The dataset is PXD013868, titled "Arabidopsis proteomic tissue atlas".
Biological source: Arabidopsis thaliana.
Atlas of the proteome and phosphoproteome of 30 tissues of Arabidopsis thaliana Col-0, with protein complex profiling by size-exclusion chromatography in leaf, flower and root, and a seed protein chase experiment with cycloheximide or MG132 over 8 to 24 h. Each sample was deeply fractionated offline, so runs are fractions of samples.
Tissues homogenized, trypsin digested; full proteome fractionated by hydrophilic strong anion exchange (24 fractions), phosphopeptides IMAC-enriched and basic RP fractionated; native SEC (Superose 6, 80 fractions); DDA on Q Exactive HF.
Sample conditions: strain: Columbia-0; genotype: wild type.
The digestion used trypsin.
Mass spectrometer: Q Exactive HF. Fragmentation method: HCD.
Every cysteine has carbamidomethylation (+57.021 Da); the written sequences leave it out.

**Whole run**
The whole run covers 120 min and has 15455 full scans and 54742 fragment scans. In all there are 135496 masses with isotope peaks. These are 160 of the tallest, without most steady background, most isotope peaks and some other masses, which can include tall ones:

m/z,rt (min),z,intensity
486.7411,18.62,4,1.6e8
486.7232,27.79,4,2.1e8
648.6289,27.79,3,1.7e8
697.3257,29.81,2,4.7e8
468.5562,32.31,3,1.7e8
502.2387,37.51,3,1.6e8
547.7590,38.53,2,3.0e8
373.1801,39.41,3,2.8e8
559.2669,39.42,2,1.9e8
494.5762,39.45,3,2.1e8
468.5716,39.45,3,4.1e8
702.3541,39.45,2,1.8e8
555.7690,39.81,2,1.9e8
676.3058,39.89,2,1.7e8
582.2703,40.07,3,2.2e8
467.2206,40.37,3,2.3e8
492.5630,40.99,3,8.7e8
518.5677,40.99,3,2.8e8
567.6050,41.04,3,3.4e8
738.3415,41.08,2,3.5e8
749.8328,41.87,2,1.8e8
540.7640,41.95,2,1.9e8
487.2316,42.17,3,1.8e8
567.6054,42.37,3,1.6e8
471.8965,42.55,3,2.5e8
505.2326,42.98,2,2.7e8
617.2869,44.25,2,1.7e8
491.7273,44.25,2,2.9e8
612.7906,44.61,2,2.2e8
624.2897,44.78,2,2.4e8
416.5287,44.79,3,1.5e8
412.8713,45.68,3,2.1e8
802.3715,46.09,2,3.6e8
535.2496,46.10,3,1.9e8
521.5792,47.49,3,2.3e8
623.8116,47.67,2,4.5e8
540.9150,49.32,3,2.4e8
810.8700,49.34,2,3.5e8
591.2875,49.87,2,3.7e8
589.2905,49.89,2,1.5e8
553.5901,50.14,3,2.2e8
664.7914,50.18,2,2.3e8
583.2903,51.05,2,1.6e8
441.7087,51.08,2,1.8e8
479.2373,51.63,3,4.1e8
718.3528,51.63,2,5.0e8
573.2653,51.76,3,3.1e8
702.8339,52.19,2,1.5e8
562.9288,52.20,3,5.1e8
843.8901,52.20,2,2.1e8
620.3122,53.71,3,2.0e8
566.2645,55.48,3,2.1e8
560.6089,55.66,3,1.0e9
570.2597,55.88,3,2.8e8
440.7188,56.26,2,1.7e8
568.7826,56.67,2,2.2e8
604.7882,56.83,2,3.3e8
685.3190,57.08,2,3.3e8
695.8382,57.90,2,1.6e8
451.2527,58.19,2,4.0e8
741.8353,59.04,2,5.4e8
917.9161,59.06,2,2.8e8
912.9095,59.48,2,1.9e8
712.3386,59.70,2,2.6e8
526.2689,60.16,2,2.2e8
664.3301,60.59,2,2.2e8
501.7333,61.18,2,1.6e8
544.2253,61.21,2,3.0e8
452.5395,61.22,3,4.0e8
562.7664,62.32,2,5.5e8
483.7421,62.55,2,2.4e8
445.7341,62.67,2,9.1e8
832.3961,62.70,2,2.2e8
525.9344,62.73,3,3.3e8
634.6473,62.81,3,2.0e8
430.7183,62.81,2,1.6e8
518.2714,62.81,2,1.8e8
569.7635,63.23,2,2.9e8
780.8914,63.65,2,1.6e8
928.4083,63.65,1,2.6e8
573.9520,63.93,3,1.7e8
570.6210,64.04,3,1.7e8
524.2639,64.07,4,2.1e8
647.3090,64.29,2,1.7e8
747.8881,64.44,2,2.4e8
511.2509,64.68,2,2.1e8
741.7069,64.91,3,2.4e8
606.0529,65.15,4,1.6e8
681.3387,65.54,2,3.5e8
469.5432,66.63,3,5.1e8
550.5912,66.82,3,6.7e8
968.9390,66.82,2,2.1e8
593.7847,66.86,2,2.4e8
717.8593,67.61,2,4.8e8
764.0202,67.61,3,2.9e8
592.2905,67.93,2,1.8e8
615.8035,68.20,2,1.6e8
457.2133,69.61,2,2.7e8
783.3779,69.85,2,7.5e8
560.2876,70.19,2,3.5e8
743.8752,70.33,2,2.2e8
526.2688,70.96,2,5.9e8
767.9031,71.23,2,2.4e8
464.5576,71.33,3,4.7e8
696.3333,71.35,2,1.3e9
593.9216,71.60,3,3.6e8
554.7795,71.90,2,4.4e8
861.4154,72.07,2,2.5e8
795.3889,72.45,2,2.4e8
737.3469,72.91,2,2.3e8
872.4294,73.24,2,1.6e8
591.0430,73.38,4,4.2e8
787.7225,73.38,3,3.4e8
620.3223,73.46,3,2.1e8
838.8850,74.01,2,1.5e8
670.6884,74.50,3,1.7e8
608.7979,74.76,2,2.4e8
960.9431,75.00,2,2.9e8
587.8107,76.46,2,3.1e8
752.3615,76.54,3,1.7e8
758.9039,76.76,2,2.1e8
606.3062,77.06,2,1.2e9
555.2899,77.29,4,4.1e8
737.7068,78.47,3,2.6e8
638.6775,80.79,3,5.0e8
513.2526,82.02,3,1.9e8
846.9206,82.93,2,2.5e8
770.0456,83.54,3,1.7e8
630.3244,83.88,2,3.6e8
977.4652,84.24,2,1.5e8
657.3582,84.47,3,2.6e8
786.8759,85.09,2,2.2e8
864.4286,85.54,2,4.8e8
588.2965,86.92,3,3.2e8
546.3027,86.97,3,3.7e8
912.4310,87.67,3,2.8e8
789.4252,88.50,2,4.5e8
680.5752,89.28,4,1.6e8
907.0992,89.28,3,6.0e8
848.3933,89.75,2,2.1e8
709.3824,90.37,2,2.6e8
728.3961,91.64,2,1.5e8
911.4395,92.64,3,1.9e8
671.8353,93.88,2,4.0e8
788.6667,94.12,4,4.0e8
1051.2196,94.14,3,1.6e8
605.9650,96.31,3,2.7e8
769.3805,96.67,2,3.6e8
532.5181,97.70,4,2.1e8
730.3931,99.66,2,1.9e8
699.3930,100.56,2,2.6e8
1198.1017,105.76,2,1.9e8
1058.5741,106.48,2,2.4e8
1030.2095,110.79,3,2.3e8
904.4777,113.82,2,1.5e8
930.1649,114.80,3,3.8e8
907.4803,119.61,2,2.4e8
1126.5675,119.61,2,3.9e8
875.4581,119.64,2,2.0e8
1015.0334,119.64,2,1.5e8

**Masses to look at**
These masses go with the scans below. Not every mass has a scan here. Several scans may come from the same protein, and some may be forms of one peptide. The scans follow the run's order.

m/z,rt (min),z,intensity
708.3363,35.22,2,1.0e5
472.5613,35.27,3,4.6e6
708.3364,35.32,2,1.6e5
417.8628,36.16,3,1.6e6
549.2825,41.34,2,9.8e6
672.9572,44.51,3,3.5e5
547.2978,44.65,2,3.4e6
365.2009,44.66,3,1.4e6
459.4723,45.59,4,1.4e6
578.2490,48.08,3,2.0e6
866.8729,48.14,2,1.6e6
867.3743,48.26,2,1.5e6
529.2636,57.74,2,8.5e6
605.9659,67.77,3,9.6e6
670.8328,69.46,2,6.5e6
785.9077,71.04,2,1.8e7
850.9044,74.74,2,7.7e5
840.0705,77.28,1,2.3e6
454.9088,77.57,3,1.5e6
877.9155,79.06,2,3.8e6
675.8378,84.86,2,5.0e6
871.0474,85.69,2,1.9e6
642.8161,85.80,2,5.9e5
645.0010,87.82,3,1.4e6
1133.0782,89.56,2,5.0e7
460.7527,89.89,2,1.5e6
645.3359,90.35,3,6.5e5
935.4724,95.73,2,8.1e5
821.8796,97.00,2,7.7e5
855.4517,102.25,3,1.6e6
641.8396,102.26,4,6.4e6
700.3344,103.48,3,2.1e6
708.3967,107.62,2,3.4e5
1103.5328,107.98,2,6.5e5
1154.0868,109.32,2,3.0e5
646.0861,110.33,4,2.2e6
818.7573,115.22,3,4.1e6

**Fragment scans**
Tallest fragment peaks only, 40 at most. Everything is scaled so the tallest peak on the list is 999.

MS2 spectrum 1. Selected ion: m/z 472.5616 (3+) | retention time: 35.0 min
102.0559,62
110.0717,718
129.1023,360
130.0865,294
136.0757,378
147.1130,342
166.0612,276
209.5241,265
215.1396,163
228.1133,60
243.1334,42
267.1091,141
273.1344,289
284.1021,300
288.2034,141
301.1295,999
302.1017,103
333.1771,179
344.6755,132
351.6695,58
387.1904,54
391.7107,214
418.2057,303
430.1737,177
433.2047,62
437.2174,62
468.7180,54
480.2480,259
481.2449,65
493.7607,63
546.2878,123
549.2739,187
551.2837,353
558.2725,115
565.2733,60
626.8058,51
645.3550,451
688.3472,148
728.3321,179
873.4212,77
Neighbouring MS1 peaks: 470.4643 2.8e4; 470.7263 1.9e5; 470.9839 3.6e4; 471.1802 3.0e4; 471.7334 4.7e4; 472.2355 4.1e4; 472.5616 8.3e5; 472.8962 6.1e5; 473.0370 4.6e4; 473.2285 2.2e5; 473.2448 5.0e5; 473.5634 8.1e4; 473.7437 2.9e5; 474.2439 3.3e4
Matched peaks: y1 (147.1130), y3 (333.1771), y4 (480.2480), y5 (551.2837), y6 (688.3472), y6(2+) (344.6755), y8 (873.4212), y8(2+) (437.2174), y9(2+) (493.7607), y10(2+) (558.2725), y11(2+) (626.8058), y11(3+) (418.2057), b2 (301.1295), b3 (430.1737), b6 (728.3321), b7(2+) (433.2047), b8(2+) (468.7180), y1-H2O (129.1023), y1-NH3 (130.0865), y10-H2O(2+) (549.2739), a2 (273.1344), int. EL-CO (215.1396), int. EL (243.1334), int. HE (267.1091), Imm-E (102.0559), Imm-H (110.0717), Imm-Y (136.0757)
Call: YHELGQHAFGEK [confident]

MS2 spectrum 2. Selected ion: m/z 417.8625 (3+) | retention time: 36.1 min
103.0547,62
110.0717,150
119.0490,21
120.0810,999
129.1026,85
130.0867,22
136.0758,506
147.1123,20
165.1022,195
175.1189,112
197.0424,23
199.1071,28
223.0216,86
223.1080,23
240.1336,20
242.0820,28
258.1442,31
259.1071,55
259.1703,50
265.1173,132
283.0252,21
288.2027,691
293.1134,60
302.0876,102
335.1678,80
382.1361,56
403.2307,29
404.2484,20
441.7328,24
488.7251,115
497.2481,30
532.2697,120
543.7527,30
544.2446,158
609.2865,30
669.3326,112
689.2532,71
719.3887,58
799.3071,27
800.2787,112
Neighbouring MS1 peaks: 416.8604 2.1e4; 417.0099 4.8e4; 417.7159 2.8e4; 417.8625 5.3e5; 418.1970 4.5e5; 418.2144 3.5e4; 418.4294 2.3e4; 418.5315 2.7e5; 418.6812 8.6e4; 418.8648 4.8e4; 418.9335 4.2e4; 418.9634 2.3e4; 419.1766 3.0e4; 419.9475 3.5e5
Matched peaks: y1 (175.1189), y2 (288.2027), y3 (403.2307), y4 (532.2697), y5 (669.3326), y5(2+) (335.1678), y8(2+) (488.7251), y9-H2O(2+) (543.7527), y9-NH3(2+) (544.2446), b2-NH3 (259.1071), int. HED (382.1361), Imm-H (110.0717), Imm-F (120.0810), Imm-Y (136.0758)
Call: FQGSYHEDIR [confident]

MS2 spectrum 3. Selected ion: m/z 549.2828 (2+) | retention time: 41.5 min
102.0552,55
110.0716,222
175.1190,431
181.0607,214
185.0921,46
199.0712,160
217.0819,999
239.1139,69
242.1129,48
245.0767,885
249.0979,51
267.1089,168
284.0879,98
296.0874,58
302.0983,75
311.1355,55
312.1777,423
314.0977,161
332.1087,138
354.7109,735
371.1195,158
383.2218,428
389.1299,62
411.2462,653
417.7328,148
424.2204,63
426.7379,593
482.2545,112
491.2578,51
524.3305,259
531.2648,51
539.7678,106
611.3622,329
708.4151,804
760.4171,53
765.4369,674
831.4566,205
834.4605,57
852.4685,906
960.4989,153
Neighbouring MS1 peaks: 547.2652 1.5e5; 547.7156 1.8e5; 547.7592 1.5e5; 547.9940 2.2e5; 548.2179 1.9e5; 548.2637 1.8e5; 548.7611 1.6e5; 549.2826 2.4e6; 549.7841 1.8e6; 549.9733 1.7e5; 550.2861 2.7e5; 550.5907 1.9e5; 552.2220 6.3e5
Matched peaks: y1 (175.1190), y6 (760.4171), y7 (831.4566), y8 (960.4989), b2 (267.1089), b2-H2O (249.0979), a2 (239.1139), Imm-E (102.0552), Imm-H (110.0716)
Call: HEALTELER [probable]

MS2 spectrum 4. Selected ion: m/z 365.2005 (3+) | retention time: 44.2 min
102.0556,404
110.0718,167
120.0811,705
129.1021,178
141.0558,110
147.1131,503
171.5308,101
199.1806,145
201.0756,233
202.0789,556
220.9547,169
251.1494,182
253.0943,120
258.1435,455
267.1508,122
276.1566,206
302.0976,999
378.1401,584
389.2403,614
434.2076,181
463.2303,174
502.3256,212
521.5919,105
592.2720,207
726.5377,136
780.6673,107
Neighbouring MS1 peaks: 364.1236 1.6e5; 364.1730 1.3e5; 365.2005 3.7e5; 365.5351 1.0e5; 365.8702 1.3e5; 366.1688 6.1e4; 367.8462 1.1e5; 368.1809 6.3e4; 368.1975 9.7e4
Matched peaks: y1 (147.1131), y2 (276.1566), y3 (389.2403), y4 (502.3256), b2 (251.1494), b4 (463.2303), b5 (592.2720), y1-H2O (129.1021), y2-H2O (258.1435), Imm-E (102.0556), Imm-H (110.0718)
Call: IHDPELLEK [confident]

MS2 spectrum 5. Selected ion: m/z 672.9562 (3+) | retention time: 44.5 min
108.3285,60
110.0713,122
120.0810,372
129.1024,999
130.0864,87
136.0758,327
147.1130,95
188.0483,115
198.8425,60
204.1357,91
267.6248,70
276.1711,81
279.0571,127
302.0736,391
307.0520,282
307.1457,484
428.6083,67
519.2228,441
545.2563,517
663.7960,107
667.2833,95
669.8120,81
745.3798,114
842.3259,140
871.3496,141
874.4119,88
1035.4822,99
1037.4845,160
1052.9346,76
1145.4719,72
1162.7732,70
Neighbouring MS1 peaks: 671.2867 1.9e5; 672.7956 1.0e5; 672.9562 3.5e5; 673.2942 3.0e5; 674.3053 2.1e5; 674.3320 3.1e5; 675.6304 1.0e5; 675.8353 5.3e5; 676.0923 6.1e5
Matched peaks: y1 (147.1130), y2 (307.1457), y4 (519.2228), y6 (842.3259), y13(2+) (871.3496), b2 (276.1711), b10(2+) (669.8120), y1-H2O (129.1024), y1-NH3 (130.0864), parent-NH3(3+) (667.2833), Imm-H (110.0713), Imm-F (120.0810), Imm-Y (136.0758)
Call: FKELEHNNYYCPDCK [probable]

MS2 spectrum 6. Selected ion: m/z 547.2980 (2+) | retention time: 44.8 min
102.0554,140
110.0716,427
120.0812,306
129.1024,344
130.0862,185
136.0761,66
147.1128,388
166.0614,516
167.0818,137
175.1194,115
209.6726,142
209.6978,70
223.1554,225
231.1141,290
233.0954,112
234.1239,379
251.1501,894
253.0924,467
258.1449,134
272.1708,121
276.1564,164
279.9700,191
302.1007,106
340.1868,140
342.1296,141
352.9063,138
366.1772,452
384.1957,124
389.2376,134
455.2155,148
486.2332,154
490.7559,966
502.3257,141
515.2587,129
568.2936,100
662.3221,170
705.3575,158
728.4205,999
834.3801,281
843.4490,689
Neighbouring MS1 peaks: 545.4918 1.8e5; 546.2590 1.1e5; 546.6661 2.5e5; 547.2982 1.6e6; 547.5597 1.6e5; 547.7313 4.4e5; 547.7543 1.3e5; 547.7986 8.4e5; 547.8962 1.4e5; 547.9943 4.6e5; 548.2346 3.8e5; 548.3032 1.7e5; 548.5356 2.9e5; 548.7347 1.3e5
Same neutral mass as scan 4, at another charge. Shared peaks include scan 4's b2, y1, y2, y3 and y4.
Matched peaks: y1 (147.1128), y2 (276.1564), y3 (389.2376), y4 (502.3257), y6 (728.4205), y7 (843.4490), y8(2+) (490.7559), b2 (251.1501), b3 (366.1772), b6 (705.3575), y1-H2O (129.1024), y1-NH3 (130.0862), y2-H2O (258.1449), a2 (223.1554), int. HD (253.0924), int. PEL (340.1868), int. DPE (342.1296), int. DPEL (455.2155), Imm-E (102.0554), Imm-H (110.0716)
Call: IHDPELLEK [confident]

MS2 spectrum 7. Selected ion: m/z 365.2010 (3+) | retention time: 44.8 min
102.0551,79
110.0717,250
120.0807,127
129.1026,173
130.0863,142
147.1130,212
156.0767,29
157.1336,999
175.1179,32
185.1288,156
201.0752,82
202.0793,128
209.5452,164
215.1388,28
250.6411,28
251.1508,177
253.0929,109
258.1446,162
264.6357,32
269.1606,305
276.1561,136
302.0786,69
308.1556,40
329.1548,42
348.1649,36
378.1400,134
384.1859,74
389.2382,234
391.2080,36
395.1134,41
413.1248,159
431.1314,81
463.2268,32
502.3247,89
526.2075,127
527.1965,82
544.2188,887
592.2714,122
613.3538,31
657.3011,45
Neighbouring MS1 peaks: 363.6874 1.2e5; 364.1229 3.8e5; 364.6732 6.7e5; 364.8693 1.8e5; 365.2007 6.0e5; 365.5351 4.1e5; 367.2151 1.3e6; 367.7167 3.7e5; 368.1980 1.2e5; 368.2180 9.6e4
Same neutral mass as scan 6, in a different charge state and at about the same time. Shared peaks include that scan's b2, y1, y2, y3 and y4.
Matched peaks: y1 (147.1130), y2 (276.1561), y3 (389.2382), y4 (502.3247), b2 (251.1508), b4 (463.2268), b5 (592.2714), y1-H2O (129.1026), y1-NH3 (130.0863), y2-H2O (258.1446), y5-H2O (613.3538), b3-H2O (348.1649), Imm-E (102.0551), Imm-H (110.0717)
Call: IHDPELLEK [confident]

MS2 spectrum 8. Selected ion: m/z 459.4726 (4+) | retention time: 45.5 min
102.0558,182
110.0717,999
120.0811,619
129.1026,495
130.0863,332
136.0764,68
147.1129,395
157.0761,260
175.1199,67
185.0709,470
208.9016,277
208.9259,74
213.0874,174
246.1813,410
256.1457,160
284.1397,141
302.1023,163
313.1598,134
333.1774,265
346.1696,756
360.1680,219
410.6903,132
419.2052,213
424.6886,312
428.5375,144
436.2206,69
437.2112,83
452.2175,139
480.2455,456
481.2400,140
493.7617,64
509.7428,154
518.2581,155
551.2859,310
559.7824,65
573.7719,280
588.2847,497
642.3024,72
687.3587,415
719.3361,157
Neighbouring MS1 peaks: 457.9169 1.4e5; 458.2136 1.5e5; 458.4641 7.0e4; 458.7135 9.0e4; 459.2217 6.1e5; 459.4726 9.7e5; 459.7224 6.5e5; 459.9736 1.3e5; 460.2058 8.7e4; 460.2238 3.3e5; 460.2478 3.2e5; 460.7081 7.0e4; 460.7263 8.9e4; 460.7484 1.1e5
Matched peaks: y1 (147.1129), y3 (333.1774), y4 (480.2455), y5 (551.2859), y8(2+) (437.2112), y9(2+) (493.7617), b3 (419.2052), b5 (719.3361), b5(2+) (360.1680), b6(2+) (424.6886), b8(2+) (509.7428), b9(2+) (573.7719), b10(2+) (642.3024), b10(3+) (428.5375), b11(3+) (452.2175), y1-H2O (129.1026), y1-NH3 (130.0863), Imm-E (102.0558), Imm-H (110.0717), Imm-F (120.0811), Imm-Y (136.0764)
Call: FDRYHELGQHAFGEK as its M+1 isotope [confident]

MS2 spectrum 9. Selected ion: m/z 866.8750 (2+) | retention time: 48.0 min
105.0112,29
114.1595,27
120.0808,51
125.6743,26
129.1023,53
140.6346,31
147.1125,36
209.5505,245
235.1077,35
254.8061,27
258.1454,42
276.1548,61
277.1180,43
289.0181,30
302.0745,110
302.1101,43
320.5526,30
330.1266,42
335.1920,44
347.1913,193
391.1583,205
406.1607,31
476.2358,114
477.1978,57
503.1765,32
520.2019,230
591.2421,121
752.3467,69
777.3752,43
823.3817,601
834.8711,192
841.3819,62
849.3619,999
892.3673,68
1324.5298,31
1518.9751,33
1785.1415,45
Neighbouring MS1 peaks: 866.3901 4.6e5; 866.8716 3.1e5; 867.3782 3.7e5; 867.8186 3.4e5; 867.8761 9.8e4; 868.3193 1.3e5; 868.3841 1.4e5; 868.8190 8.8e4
Matched peaks: y1 (147.1125), y3 (335.1920), y7 (841.3819), b3 (391.1583), b4 (520.2019), b7 (892.3673), y1-H2O (129.1023), y7-CH4SO (777.3752), y8-NH3(2+) (477.1978), b4-NH3 (503.1765), a2 (235.1077), parent-CH4SO(2+) (834.8711), Imm-F (120.0808)
Call: DFQEDKEPM[Oxidation]FDSTK [probable]

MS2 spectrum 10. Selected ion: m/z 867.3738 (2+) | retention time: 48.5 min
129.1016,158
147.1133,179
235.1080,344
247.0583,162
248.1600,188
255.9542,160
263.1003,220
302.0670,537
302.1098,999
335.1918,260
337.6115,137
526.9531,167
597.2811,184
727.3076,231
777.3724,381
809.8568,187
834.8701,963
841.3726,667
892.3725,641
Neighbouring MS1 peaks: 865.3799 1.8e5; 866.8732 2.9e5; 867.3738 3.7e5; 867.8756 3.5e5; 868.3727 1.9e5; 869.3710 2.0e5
Matched peaks: y1 (147.1133), y2 (248.1600), y3 (335.1918), y5 (597.2811), y7 (841.3726), b2 (263.1003), b7 (892.3725), y1-H2O (129.1016), y6-NH3 (727.3076), y7-CH4SO (777.3724), a2 (235.1080), parent-CH4SO(2+) (834.8701)
Call: DFQEDKEPM[Oxidation]FDSTK as its M+1 isotope [probable]

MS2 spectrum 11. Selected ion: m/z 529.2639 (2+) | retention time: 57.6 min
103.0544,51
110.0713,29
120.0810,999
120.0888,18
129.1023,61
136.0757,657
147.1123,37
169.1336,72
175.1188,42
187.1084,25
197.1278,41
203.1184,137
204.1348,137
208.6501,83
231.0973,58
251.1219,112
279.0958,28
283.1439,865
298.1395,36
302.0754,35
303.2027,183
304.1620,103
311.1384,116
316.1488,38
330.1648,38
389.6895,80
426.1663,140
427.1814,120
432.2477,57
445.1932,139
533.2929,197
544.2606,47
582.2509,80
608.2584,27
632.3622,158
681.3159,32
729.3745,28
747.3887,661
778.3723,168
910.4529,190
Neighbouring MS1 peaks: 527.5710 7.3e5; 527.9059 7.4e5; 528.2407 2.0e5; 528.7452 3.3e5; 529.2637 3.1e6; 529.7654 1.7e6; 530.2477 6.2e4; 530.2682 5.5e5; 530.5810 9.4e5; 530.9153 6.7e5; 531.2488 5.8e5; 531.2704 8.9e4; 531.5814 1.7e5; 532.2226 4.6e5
Matched peaks: y1 (147.1123), y2 (204.1348), y3 (303.2027), y4 (432.2477), y5 (533.2929), y6 (632.3622), y7 (747.3887), y8 (910.4529), b2 (311.1384), b3 (426.1663), y1-H2O (129.1023), y2-NH3 (187.1084), y7-H2O (729.3745), a2 (283.1439), int. TE (231.0973), int. YD (279.0958), int. DVT-H2O (298.1395), int. DVT (316.1488), int. VTE (330.1648), int. DVTE (445.1932), Imm-F (120.0810), Imm-Y (136.0757)
Call: FYDVTEVGK [confident]

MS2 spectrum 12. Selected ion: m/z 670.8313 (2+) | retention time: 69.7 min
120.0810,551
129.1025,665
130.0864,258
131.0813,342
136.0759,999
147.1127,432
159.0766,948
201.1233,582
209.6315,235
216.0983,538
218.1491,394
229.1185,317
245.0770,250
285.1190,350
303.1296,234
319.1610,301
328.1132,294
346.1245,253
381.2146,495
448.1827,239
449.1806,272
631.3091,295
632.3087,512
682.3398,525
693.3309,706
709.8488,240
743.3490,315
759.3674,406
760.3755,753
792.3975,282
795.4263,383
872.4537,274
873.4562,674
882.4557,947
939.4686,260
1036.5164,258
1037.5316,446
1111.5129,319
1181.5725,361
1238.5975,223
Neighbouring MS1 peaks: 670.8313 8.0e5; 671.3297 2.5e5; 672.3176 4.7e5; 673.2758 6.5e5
Matched peaks: y1 (147.1127), y3 (319.1610), y6 (682.3398), y7 (795.4263), y8 (882.4557), b2 (245.0770), b3 (346.1245), b7 (760.3755), y1-H2O (129.1025), y1-NH3 (130.0864), b3-H2O (328.1132), Imm-Y (136.0759)
Call: EDTLSLTYVDGK [confident]

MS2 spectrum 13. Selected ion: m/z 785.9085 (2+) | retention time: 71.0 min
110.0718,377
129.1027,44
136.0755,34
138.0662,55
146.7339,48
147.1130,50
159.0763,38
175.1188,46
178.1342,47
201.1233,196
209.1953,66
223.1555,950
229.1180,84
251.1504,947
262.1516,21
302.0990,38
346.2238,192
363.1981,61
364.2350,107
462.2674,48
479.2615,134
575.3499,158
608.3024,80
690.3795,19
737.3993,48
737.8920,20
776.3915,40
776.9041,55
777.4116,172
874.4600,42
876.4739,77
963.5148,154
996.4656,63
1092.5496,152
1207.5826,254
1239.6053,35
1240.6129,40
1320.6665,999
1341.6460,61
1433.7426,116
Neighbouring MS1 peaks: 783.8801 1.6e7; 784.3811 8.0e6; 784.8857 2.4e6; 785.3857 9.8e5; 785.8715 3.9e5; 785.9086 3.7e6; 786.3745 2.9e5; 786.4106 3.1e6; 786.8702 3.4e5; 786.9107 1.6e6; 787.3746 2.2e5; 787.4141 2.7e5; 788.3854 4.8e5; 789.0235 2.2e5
Matched peaks: y1 (175.1188), y2 (262.1516), y3 (363.1981), y4 (462.2674), y5 (575.3499), y6 (690.3795), y7 (777.4116), y8 (876.4739), y9 (963.5148), y10 (1092.5496), y11 (1207.5826), y12 (1320.6665), y13 (1433.7426), b2 (251.1504), b3 (364.2350), b4 (479.2615), b5 (608.3024), b9 (996.4656), b3-H2O (346.2238), b7-H2O (776.3915), a2 (223.1555), parent-H2O(2+) (776.9041), int. VT (201.1233), int. LD (229.1180), Imm-H (110.0718)
Call: HILDESVSDIVTSR [likely]; or HLLDESVSDIVTSR [unlikely]
The I/L forms fit the peaks equally well.

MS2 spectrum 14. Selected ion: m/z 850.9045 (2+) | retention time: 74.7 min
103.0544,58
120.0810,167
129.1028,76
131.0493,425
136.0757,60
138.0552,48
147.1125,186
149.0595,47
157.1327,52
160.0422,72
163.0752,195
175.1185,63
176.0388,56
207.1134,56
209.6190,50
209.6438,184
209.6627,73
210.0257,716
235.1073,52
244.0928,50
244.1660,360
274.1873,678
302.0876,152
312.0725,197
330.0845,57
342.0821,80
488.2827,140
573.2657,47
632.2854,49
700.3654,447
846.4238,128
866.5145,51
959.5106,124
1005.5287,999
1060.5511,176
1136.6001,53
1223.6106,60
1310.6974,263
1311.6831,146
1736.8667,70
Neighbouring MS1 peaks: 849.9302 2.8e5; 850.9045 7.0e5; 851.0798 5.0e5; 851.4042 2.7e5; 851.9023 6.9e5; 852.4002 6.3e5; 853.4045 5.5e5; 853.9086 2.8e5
Matched peaks: y1 (147.1125), y2 (244.1660), y6 (632.2854), y8 (846.4238), y9 (959.5106), y10 (1060.5511), y11 (1223.6106), b2 (235.1073), y1-H2O (129.1028), a2 (207.1134), Imm-F (120.0810), Imm-Y (136.0757)
Call: FSDQYTLTIDSADPK [confident]

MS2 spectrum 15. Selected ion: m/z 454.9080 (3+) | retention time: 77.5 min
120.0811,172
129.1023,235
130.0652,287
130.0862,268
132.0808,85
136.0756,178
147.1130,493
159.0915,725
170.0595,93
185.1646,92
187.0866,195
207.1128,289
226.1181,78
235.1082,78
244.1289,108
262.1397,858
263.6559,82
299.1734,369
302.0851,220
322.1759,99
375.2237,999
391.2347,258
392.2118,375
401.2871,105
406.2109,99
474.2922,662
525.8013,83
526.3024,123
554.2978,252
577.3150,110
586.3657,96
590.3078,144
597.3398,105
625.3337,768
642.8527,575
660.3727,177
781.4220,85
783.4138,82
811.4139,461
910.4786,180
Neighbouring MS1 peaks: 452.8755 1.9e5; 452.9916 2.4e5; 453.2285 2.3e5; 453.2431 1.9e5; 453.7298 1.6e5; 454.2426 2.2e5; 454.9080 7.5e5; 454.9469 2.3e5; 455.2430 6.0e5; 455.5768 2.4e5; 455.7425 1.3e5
Matched peaks: y1 (147.1130), y3 (375.2237), y4 (474.2922), y7 (783.4138), y1-H2O (129.1023), y1-NH3 (130.0862)
Call: KHKEGHGDVEVK [likely]

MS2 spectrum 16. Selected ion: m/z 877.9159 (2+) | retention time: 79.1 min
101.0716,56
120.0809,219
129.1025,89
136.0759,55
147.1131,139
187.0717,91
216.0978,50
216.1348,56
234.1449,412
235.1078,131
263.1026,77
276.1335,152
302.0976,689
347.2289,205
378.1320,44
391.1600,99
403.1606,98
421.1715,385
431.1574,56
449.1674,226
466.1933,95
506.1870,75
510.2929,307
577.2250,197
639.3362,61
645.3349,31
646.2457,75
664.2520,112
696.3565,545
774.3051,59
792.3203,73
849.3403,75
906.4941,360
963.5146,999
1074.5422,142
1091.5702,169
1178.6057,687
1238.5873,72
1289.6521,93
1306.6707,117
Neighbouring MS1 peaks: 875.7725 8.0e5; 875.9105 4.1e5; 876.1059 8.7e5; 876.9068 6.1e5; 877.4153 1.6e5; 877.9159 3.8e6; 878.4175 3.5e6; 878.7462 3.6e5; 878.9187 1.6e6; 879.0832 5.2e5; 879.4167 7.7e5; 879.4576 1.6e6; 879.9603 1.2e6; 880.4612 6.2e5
Matched peaks: y1 (147.1131), y2 (234.1449), y3 (347.2289), y4 (510.2929), y5 (639.3362), y6 (696.3565), y8 (906.4941), y9 (963.5146), y10 (1091.5702), y11 (1178.6057), y12 (1306.6707), b2 (187.0717), b3 (302.0976), b4 (449.1674), b5 (577.2250), b6 (664.2520), b7 (792.3203), b8 (849.3403), y1-H2O (129.1025), y2-H2O (216.1348), y10-NH3 (1074.5422), b4-H2O (431.1574), b6-H2O (646.2457), b7-H2O (774.3051), a4 (421.1715), int. QS (216.0978), int. DF-CO (235.1078), int. DF (263.1026), int. FQ (276.1335), int. DDF (378.1320), int. DFQ (391.1600), int. DDFQ (506.1870), Imm-Q (101.0716), Imm-F (120.0809), Imm-Y (136.0759)
Call: ADDFQSQGPIGEYLSK [confident]

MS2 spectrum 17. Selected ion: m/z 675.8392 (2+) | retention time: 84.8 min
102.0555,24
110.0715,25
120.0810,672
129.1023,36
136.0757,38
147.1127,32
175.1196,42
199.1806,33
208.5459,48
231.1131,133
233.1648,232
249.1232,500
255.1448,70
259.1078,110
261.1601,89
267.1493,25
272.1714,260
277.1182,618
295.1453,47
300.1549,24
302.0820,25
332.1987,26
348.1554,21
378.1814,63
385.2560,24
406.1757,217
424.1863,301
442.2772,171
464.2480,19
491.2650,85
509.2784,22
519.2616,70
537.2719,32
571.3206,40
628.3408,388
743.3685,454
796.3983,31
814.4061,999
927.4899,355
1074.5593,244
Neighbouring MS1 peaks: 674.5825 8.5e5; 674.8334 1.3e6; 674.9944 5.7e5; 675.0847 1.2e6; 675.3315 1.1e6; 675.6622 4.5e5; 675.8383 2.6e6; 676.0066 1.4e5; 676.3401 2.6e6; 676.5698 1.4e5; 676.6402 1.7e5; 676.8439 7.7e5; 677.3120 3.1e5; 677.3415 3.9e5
Matched peaks: y1 (175.1196), y2 (272.1714), y3 (385.2560), y4 (442.2772), y5 (571.3206), y6 (628.3408), y7 (743.3685), y8 (814.4061), y9 (927.4899), y9(2+) (464.2480), y10 (1074.5593), b2 (277.1182), b3 (424.1863), b4 (537.2719), y2-NH3 (255.1448), y8-H2O (796.3983), b2-H2O (259.1078), b3-H2O (406.1757), b4-H2O (519.2616), a1 (102.0555), a2 (249.1232), a4 (509.2784), int. FI-CO (233.1648), int. FI (261.1601), int. FF-CO (267.1493), int. FF (295.1453), int. IAD (300.1549), int. FIA (332.1987), Imm-F (120.0810)
Call: EFFIADGEGLPR [confident]

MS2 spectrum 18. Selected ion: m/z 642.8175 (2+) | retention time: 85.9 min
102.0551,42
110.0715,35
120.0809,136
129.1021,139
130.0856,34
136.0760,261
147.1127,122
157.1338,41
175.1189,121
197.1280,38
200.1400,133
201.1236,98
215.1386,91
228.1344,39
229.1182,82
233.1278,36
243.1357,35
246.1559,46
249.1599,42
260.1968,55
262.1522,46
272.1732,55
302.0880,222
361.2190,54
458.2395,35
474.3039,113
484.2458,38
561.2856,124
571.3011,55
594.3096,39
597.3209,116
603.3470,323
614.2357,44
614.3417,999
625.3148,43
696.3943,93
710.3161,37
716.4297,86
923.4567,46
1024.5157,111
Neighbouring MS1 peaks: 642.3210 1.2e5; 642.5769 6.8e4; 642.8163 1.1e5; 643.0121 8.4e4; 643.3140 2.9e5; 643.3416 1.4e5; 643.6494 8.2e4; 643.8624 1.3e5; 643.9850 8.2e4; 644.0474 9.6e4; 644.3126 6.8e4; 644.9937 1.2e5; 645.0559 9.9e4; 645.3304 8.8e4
Matched peaks: y1 (147.1127), y4 (594.3096), y7 (923.4567), y8 (1024.5157), y9(2+) (561.2856), y1-H2O (129.1021), y1-NH3 (130.0856), a2 (233.1278), Imm-E (102.0551), Imm-F (120.0809), Imm-Y (136.0760)
Call: YPTSELWNFK [confident]

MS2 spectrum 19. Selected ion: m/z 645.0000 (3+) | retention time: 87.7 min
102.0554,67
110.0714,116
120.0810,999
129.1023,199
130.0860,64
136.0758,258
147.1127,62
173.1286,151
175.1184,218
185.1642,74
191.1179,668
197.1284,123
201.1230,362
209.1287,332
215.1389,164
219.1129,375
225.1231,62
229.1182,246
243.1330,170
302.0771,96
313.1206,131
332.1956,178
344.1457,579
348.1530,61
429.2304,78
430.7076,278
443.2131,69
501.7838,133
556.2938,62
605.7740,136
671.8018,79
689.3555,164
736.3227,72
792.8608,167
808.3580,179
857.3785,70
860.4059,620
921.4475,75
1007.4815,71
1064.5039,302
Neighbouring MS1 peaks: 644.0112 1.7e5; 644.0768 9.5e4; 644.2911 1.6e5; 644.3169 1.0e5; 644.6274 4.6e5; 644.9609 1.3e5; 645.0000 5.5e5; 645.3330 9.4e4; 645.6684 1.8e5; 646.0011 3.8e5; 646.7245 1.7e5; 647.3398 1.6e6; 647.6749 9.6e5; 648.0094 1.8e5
Matched peaks: y1 (175.1184), y7 (860.4059), y7(2+) (430.7076), y8 (1007.4815), y9 (1064.5039), y12(2+) (689.3555), b2 (229.1182), b3 (344.1457), b5 (556.2938), a2 (201.1230), int. LT-H2O (197.1284), int. LT (215.1389), int. DDIV (443.2131), Imm-E (102.0554), Imm-F (120.0810)
Call: LDDIVLTVGFPESDEKR [probable]

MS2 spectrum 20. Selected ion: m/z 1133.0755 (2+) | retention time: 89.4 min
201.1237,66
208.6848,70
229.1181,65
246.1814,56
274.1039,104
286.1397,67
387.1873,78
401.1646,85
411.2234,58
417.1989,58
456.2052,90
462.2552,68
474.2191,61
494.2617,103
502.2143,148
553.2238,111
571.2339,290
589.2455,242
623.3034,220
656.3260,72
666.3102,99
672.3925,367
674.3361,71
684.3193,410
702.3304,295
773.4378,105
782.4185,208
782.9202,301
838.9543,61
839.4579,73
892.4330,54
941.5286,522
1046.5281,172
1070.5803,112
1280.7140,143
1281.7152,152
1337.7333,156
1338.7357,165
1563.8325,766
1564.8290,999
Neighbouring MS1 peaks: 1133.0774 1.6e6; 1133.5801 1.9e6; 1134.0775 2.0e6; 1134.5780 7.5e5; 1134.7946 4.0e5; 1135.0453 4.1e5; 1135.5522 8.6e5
Matched peaks: y2 (246.1814), y4 (462.2552), y6 (672.3925), y7 (773.4378), y9 (941.5286), y10 (1070.5803), y12 (1280.7140), y13 (1337.7333), y15 (1563.8325), y15(2+) (782.4185), y16(2+) (838.9543), b2 (229.1181), b3 (286.1397), b4 (401.1646), b5 (502.2143), b6 (589.2455), b7 (702.3304), b6-H2O (571.2339), b7-H2O (684.3193), a2 (201.1237), a5 (474.2191), a7 (674.3361), int. GDT (274.1039), int. IGDT (387.1873), int. IEPA (411.2234), int. DTSL (417.1989), int. PEGPI (494.2617), int. PEGPIE (623.3034), y15(2+) M+1 (782.9202), y16(2+) M+1 (839.4579), y12 M+1 (1281.7152), y13 M+1 (1338.7357), y15 M+1 (1564.8290)
Call: DIGDTSLPEGPIEPATPLSEVK [confident]

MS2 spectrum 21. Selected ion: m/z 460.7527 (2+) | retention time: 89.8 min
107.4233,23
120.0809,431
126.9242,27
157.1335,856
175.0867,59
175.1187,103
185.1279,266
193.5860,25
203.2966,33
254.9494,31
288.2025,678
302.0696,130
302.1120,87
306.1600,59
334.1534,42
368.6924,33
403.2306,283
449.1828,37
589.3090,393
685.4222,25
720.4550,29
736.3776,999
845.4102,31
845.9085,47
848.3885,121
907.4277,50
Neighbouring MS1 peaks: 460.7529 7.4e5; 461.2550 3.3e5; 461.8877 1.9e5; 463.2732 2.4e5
Matched peaks: y1 (175.1187), y2 (288.2025), y3 (403.2306), y4 (589.3090), y5 (736.3776), y5(2+) (368.6924), b2 (185.1279), a2 (157.1335), int. WD (302.1120), int. FW-CO (306.1600), int. FW (334.1534), int. FWD (449.1828), Imm-F (120.0809)
Call: AIFWDLR [confident]

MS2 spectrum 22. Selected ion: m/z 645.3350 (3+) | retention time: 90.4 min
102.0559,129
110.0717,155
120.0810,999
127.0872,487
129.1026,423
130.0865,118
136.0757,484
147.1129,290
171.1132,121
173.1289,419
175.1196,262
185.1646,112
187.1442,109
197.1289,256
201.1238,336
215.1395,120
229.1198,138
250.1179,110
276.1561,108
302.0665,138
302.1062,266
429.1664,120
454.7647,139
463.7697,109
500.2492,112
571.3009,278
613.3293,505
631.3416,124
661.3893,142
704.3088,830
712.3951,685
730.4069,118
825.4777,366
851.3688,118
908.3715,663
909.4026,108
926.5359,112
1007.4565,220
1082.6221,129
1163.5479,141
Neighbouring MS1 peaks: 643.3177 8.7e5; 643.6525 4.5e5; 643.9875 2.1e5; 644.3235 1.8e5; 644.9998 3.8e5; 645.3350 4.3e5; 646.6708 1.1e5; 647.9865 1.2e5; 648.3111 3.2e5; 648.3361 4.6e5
Matched peaks: y1 (147.1129), y2 (276.1561), y6 (704.3088), y7 (851.3688), y9 (1007.4565), b4 (500.2492), b5 (613.3293), b6 (712.3951), b7 (825.4777), b8 (926.5359), b8(2+) (463.7697), b10 (1082.6221), y1-H2O (129.1026), y1-NH3 (130.0865), b2-NH3(2+) (127.0872), b8-H2O(2+) (454.7647), int. TV-CO (173.1289), int. LT-CO (187.1442), int. LT-H2O (197.1289), int. TV (201.1238), int. LT (215.1395), int. LD (229.1198), Imm-E (102.0559), Imm-F (120.0810)
Call: RLDDIVLTVGFPESDEK as its M+1 isotope [confident]

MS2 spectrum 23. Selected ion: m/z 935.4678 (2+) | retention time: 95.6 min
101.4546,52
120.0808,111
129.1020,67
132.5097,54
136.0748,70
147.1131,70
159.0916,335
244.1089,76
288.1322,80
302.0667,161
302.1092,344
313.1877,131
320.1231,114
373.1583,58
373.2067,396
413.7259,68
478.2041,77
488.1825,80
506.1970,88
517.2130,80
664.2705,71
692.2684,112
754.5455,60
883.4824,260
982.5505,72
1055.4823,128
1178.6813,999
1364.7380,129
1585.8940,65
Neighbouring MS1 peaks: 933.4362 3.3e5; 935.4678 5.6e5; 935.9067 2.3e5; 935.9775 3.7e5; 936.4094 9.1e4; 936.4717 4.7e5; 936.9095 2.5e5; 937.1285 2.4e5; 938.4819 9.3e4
Matched peaks: y1 (147.1131), y3 (373.2067), y9 (883.4824), y10 (982.5505), y12 (1178.6813), y14 (1364.7380), b3 (320.1231), b4 (506.1970), b6 (692.2684), y1-H2O (129.1020), b3-H2O (302.1092), a4 (478.2041), a6 (664.2705), int. GW (244.1089), Imm-F (120.0808), Imm-W (159.0916)
Call: DFGWGEPVVSGPVGLPEK [probable]

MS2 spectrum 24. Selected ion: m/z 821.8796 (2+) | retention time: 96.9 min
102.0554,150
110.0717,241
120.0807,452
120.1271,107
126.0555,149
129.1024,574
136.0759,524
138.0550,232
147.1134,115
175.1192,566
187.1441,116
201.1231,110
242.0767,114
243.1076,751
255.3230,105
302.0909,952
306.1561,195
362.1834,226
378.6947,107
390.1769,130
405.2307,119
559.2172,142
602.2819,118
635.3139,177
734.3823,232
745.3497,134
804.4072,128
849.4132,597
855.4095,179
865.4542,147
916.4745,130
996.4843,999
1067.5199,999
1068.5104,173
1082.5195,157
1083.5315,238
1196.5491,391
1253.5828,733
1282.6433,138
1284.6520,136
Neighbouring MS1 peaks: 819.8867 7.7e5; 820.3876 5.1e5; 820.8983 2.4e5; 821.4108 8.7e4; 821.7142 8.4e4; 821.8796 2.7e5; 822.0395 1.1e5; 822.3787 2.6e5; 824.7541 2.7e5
Matched peaks: y1 (175.1192), y2 (306.1561), y3 (405.2307), y6 (734.3823), y7 (849.4132), y8 (996.4843), y9 (1067.5199), y10 (1196.5491), y11 (1253.5828), b3 (243.1076), b4 (390.1769), b6-NH3 (559.2172), a4 (362.1834), Imm-E (102.0554), Imm-F (120.0807)
Call: AGNFGEAFDTLDVMR [confident]

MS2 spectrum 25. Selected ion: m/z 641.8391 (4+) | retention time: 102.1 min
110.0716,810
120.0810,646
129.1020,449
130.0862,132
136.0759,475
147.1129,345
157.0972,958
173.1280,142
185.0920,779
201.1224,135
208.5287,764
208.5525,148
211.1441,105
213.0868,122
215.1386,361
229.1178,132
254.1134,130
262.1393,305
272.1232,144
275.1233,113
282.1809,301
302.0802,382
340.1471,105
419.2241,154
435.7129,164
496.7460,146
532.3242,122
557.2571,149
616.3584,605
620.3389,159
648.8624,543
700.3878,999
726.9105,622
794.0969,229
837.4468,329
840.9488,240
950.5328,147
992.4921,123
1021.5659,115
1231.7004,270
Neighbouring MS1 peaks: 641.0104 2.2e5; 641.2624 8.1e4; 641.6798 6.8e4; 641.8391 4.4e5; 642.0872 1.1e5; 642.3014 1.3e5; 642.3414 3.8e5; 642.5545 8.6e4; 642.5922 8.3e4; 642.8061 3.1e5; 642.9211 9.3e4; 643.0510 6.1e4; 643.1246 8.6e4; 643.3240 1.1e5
Matched peaks: y1 (147.1129), y2 (262.1393), y6 (700.3878), y7 (837.4468), y7(2+) (419.2241), y8 (950.5328), y9 (1021.5659), y11 (1231.7004), y11(2+) (616.3584), y21(3+) (794.0969), b2 (185.0920), b3 (272.1232), y1-H2O (129.1020), y1-NH3 (130.0862), b3-H2O (254.1134), a2 (157.0972), int. SL-CO (173.1280), int. SL (201.1224), int. LP (211.1441), int. LD (229.1178), int. PLA (282.1809), int. PLAIH (532.3242), Imm-H (110.0716), Imm-F (120.0810), Imm-Y (136.0759)
Call: SPSLDYSHFVSLPLAIHPELVDK [probable]

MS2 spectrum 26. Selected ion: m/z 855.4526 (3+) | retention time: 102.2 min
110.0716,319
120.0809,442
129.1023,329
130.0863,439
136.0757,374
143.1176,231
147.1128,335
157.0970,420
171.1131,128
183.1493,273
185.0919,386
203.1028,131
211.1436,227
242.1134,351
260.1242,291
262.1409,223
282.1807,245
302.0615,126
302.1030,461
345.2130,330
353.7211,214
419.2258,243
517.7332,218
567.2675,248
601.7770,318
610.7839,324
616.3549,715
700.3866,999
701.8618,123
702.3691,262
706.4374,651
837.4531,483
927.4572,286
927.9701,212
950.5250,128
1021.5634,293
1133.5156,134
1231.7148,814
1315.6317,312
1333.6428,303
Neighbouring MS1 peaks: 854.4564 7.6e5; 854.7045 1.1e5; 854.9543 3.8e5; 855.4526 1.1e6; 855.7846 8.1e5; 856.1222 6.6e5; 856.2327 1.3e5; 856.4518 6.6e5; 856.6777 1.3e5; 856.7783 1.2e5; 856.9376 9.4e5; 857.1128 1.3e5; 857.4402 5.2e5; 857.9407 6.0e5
The same neutral mass as scan 25, at another charge and at about the same time. The peaks in common include scan 25's y2, y6, y7, y7(2+), y8, y9, y11 and y11(2+).
Matched peaks: y1 (147.1128), y2 (262.1409), y6 (700.3866), y7 (837.4531), y7(2+) (419.2258), y8 (950.5250), y9 (1021.5634), y11 (1231.7148), y11(2+) (616.3549), b2 (185.0919), b9(2+) (517.7332), b10 (1133.5156), b10(2+) (567.2675), b11(2+) (610.7839), b12 (1333.6428), y1-H2O (129.1023), y1-NH3 (130.0863), b11-H2O(2+) (601.7770), b12-H2O (1315.6317), a2 (157.0970), int. LP-CO (183.1493), int. LP (211.1436), int. PLA (282.1807), Imm-H (110.0716), Imm-F (120.0809), Imm-Y (136.0757)
Call: SPSLDYSHFVSLPLAIHPELVDK [confident]

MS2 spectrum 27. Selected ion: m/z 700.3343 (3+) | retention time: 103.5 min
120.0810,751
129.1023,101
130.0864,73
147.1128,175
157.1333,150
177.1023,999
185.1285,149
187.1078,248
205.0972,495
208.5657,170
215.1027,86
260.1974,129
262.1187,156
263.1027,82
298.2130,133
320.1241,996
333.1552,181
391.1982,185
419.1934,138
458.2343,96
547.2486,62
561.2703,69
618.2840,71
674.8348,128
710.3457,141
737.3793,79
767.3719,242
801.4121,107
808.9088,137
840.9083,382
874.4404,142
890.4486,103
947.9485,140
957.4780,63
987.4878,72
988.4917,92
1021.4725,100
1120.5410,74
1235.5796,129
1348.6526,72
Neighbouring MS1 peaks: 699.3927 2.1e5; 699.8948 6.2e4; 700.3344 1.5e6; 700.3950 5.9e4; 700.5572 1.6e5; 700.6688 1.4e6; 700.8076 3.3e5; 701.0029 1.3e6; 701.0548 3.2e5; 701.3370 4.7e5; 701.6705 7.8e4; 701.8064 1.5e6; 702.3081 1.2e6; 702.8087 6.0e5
Matched peaks: y1 (147.1128), y2 (260.1974), y6 (737.3793), y7 (874.4404), y8 (1021.4725), y9 (1120.5410), y10 (1235.5796), y10(2+) (618.2840), y11 (1348.6526), y11(2+) (674.8348), y12(2+) (710.3457), y13(2+) (767.3719), y14(2+) (840.9083), y15(2+) (890.4486), y16(2+) (947.9485), b2 (205.0972), b3 (320.1241), b4 (419.1934), y1-H2O (129.1023), y1-NH3 (130.0864), y8-CH4SO (957.4780), y14-CH4SO(2+) (808.9088), a2 (177.1023), a4 (391.1982), int. DV-CO (187.1078), int. DV (215.1027), int. FN (262.1187), int. FD (263.1027), int. FNA (333.1552), Imm-F (120.0810)
Call: GFDVFNALDVM[Oxidation]HNESFLK [confident]
Apparently also in the isolation window: AILLWTLEPGER (2+, m/z 699.39): b2 (185.1285), b3 (298.2130), y4 (458.2343), y7 (801.4121), y8 (987.4878)

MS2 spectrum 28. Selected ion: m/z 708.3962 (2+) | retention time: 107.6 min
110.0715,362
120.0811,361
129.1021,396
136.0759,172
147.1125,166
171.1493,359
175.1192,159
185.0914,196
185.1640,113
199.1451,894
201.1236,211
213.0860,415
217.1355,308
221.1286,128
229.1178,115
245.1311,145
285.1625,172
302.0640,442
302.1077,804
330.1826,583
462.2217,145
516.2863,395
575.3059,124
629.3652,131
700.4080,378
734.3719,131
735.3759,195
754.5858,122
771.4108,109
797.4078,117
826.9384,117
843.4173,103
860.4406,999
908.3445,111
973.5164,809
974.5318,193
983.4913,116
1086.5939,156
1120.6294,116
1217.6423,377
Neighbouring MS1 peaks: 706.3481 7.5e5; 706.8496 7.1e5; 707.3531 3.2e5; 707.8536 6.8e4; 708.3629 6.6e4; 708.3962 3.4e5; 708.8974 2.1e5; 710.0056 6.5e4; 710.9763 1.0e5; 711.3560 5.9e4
Matched peaks: y1 (175.1192), y4 (516.2863), y5 (629.3652), y6 (700.4080), y7 (860.4406), y8 (973.5164), y9 (1086.5939), y10 (1217.6423), b2 (199.1451), b3 (330.1826), y7-NH3 (843.4173), a2 (171.1493), int. ML-CO (217.1355), int. ML (245.1311)
Call: VVMLLCALNNIR [confident]

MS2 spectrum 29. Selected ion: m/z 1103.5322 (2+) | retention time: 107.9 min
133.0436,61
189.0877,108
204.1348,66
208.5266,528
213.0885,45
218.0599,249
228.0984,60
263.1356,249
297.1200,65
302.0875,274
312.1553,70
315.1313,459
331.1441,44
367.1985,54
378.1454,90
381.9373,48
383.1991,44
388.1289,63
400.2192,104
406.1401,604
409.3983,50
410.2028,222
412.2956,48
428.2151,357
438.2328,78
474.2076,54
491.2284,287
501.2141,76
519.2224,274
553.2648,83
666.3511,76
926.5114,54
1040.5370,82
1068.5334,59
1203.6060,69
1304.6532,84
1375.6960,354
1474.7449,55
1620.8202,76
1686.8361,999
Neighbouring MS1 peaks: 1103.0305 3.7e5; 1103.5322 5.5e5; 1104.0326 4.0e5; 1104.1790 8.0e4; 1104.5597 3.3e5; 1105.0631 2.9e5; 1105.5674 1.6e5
Matched peaks: y2 (204.1348), y3 (367.1985), y4 (438.2328), y5 (553.2648), y6 (666.3511), y8 (926.5114), y9 (1040.5370), y10 (1203.6060), y11 (1304.6532), y12 (1375.6960), y13 (1474.7449), y15 (1686.8361), b2 (189.0877), b4 (406.1401), b5 (519.2224), b3-H2O (228.0984), b4-H2O (388.1289), b5-H2O (501.2141), a4 (378.1454), a5 (491.2284), int. PD (213.0885), int. GC (218.0599), int. PDV (312.1553), int. GCI (331.1441), Imm-C(cam) (133.0436)
Call: STGCIPDVATYNFLLDAYGK as its M+1 isotope [confident]

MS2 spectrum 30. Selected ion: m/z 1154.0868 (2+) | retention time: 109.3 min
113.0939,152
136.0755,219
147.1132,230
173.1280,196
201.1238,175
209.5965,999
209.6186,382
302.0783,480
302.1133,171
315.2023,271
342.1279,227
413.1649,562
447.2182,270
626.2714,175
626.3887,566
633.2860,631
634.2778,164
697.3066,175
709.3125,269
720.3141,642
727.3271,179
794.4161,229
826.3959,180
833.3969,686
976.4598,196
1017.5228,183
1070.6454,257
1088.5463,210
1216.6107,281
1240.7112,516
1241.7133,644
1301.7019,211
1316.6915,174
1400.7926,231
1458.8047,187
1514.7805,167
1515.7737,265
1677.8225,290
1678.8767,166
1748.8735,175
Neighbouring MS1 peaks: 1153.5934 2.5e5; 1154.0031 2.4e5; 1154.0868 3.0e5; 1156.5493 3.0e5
Matched peaks: no ion series assigned
Call: no confident match

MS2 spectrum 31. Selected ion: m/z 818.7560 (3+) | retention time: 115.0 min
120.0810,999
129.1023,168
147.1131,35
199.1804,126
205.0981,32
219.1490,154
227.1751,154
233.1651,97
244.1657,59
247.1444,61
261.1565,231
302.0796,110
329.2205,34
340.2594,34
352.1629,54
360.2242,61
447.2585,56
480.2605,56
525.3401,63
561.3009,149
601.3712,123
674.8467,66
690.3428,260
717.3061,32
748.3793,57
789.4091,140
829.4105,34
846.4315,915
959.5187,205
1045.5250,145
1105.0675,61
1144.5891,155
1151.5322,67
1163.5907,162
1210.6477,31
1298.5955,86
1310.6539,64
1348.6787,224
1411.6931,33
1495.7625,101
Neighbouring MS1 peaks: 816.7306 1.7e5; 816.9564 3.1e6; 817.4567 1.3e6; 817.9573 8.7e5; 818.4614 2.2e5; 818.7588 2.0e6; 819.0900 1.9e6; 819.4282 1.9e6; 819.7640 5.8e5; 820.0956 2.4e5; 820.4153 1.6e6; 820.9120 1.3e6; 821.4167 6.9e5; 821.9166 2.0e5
Matched peaks: y1 (147.1131), y2 (261.1565), y3 (360.2242), y4 (447.2585), y5 (561.3009), y6 (690.3428), y7 (789.4091), y8 (846.4315), y9 (959.5187), y9(2+) (480.2605), b3 (329.2205), b5 (525.3401), b9 (1045.5250), b10 (1144.5891), b12 (1348.6787), b12(2+) (674.8467), b13 (1495.7625), b13(2+) (748.3793), y1-H2O (129.1023), y8-NH3 (829.4105), int. FG (205.0981), int. VF-CO (219.1490), int. VF (247.1444), int. PVFEED (717.3061), Imm-F (120.0810)
Call: KLSPVFEEDVFGFLGVENSVNK [confident]

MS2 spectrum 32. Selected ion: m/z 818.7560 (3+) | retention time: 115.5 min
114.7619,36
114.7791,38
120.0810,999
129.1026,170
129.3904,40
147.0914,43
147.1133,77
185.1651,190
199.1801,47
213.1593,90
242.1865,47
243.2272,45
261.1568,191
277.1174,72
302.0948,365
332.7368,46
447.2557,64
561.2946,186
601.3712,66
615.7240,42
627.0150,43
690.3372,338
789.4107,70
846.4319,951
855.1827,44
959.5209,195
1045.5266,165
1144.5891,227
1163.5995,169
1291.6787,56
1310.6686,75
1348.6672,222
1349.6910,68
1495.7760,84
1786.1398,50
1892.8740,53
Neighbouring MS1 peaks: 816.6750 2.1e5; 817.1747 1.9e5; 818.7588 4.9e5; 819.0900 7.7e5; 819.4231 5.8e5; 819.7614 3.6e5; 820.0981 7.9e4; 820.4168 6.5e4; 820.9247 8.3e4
Same precursor as scan 31. Recurring here: that scan's y1, y2, y4, y5, y6, y7, y8 and y9.
Matched peaks: y1 (147.1133), y2 (261.1568), y4 (447.2557), y5 (561.2946), y6 (690.3372), y7 (789.4107), y8 (846.4319), y9 (959.5209), y11 (1163.5995), y12 (1310.6686), b2 (242.1865), b9 (1045.5266), b10 (1144.5891), b11 (1291.6787), b12 (1348.6672), b13 (1495.7760), y1-H2O (129.1026), int. FE (277.1174), Imm-F (120.0810)
Call: KLSPVFEEDVFGFLGVENSVNK [confident]

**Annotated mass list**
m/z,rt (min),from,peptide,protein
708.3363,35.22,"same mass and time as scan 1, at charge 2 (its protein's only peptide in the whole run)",YHELGQHAFGEK,LHT1 (or a close relative) (rests on one peptide)
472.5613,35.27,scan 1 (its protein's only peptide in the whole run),YHELGQHAFGEK,LHT1 (or a close relative) (rests on one peptide)
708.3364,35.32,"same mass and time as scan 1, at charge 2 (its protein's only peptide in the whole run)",YHELGQHAFGEK,LHT1 (or a close relative) (rests on one peptide)
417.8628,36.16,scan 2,FQGSYHEDIR,ATX3
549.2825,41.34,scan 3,HEALTELER,FDM2
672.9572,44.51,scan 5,FKELEHNNYYCPDCK,ATX3
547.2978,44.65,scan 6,IHDPELLEK,At4g26870
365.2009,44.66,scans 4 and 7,IHDPELLEK,At4g26870
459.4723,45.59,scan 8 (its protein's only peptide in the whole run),FDRYHELGQHAFGEK as its M+1 isotope,LHT1 (or a close relative) (rests on one peptide)
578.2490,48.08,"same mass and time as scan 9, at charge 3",DFQEDKEPM[Oxidation]FDSTK,At5g10920
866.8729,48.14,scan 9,DFQEDKEPM[Oxidation]FDSTK,At5g10920
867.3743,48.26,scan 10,DFQEDKEPM[Oxidation]FDSTK as its M+1 isotope,At5g10920
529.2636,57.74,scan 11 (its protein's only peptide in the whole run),FYDVTEVGK,RPA1A (rests on one peptide)
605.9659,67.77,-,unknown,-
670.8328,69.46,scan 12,EDTLSLTYVDGK,RDR2
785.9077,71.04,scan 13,HILDESVSDIVTSR (I or L uncertain),At2g39960
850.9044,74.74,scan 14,FSDQYTLTIDSADPK,At2g39960
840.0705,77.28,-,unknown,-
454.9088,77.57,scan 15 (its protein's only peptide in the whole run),KHKEGHGDVEVK (uncertain),"Uncharacterized protein (A0A5S9WMI1), if the peptide is right (rests on one peptide)"
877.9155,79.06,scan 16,ADDFQSQGPIGEYLSK,FDM2
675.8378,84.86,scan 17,EFFIADGEGLPR,DNA topoisomerase 4 subunit B (DUF810) (A0A1P8B6L8)
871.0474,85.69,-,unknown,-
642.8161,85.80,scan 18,YPTSELWNFK,FDM2
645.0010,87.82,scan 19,LDDIVLTVGFPESDEKR,RDR2
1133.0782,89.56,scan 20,DIGDTSLPEGPIEPATPLSEVK,NMT1
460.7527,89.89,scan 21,AIFWDLR,DNA topoisomerase 4 subunit B (DUF810) (A0A1P8B6L8)
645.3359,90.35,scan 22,RLDDIVLTVGFPESDEK as its M+1 isotope,RDR2
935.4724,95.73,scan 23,DFGWGEPVVSGPVGLPEK,FACT
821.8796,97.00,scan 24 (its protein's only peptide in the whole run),AGNFGEAFDTLDVMR,PGR3 (rests on one peptide)
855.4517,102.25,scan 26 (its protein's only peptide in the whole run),SPSLDYSHFVSLPLAIHPELVDK,K Homology domain-containing protein (A0A384KSP6) (rests on one peptide)
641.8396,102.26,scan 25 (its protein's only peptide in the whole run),SPSLDYSHFVSLPLAIHPELVDK,K Homology domain-containing protein (A0A384KSP6) (rests on one peptide)
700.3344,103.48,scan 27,GFDVFNALDVM[Oxidation]HNESFLK,NMT1
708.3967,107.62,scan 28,VVMLLCALNNIR,At4g26870
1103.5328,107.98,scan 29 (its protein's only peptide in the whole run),STGCIPDVATYNFLLDAYGK as its M+1 isotope,PGR3 (rests on one peptide)
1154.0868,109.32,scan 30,unknown,-
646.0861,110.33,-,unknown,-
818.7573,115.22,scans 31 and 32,KLSPVFEEDVFGFLGVENSVNK,At5g10920

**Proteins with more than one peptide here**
- Scans 1 and 8: 2 peptides of Lysine histidine transporter 1 (LHT1, Q9FKS8). These scans cover residues 99-113 of its 446 residues. Each could also come from a close relative.
- Scans 2 and 5: 2 peptides of Histone-lysine N-methyltransferase ATX3 (ATX3, Q9M364). These scans cover residues 316-325 and 402-416 of its 1018 residues.
- Scans 3, 16 and 18: 3 peptides of Factor of DNA methylation 2 (FDM2, F4JH53). These scans cover residues 220-235, 345-353 and 600-609 of its 635 residues.
- Scans 4, 6, 7 and 28: 2 peptides of Aspartate--tRNA ligase 1, cytoplasmic (At4g26870, Q8H104). These scans cover residues 463-471 and 507-518 of its 532 residues.
- Scans 9, 10, 31 and 32: 2 peptides of Argininosuccinate lyase, chloroplastic (At5g10920, Q9LEU8). These scans cover residues 376-389 and 468-489 of its 517 residues.
- Scans 12, 19 and 22: 3 peptides of RNA-dependent RNA polymerase 2 (RDR2, O82504). These scans cover residues 105-122 and 259-270 of its 1133 residues.
- Scans 13 and 14: 2 peptides of Signal peptidase complex subunit 2 (At2g39960, P58684). These scans cover residues 26-39 and 129-143 of its 192 residues.
- Scans 17 and 21: 2 peptides of DNA topoisomerase 4 subunit B (DUF810) (At4g11670, A0A1P8B6L8). These scans cover residues 948-954 and 1039-1050 of its 1179 residues.
- Scans 20 and 27: 2 peptides of Glycylpeptide N-tetradecanoyltransferase 1 (NMT1, Q9LTR9). These scans cover residues 61-82 and 383-400 of its 434 residues.
- Scans 24 and 29: 2 peptides of Pentatricopeptide repeat-containing protein At4g31850, chloroplastic (PGR3, Q9SZ52). These scans cover residues 376-390 and 813-832 of its 1112 residues.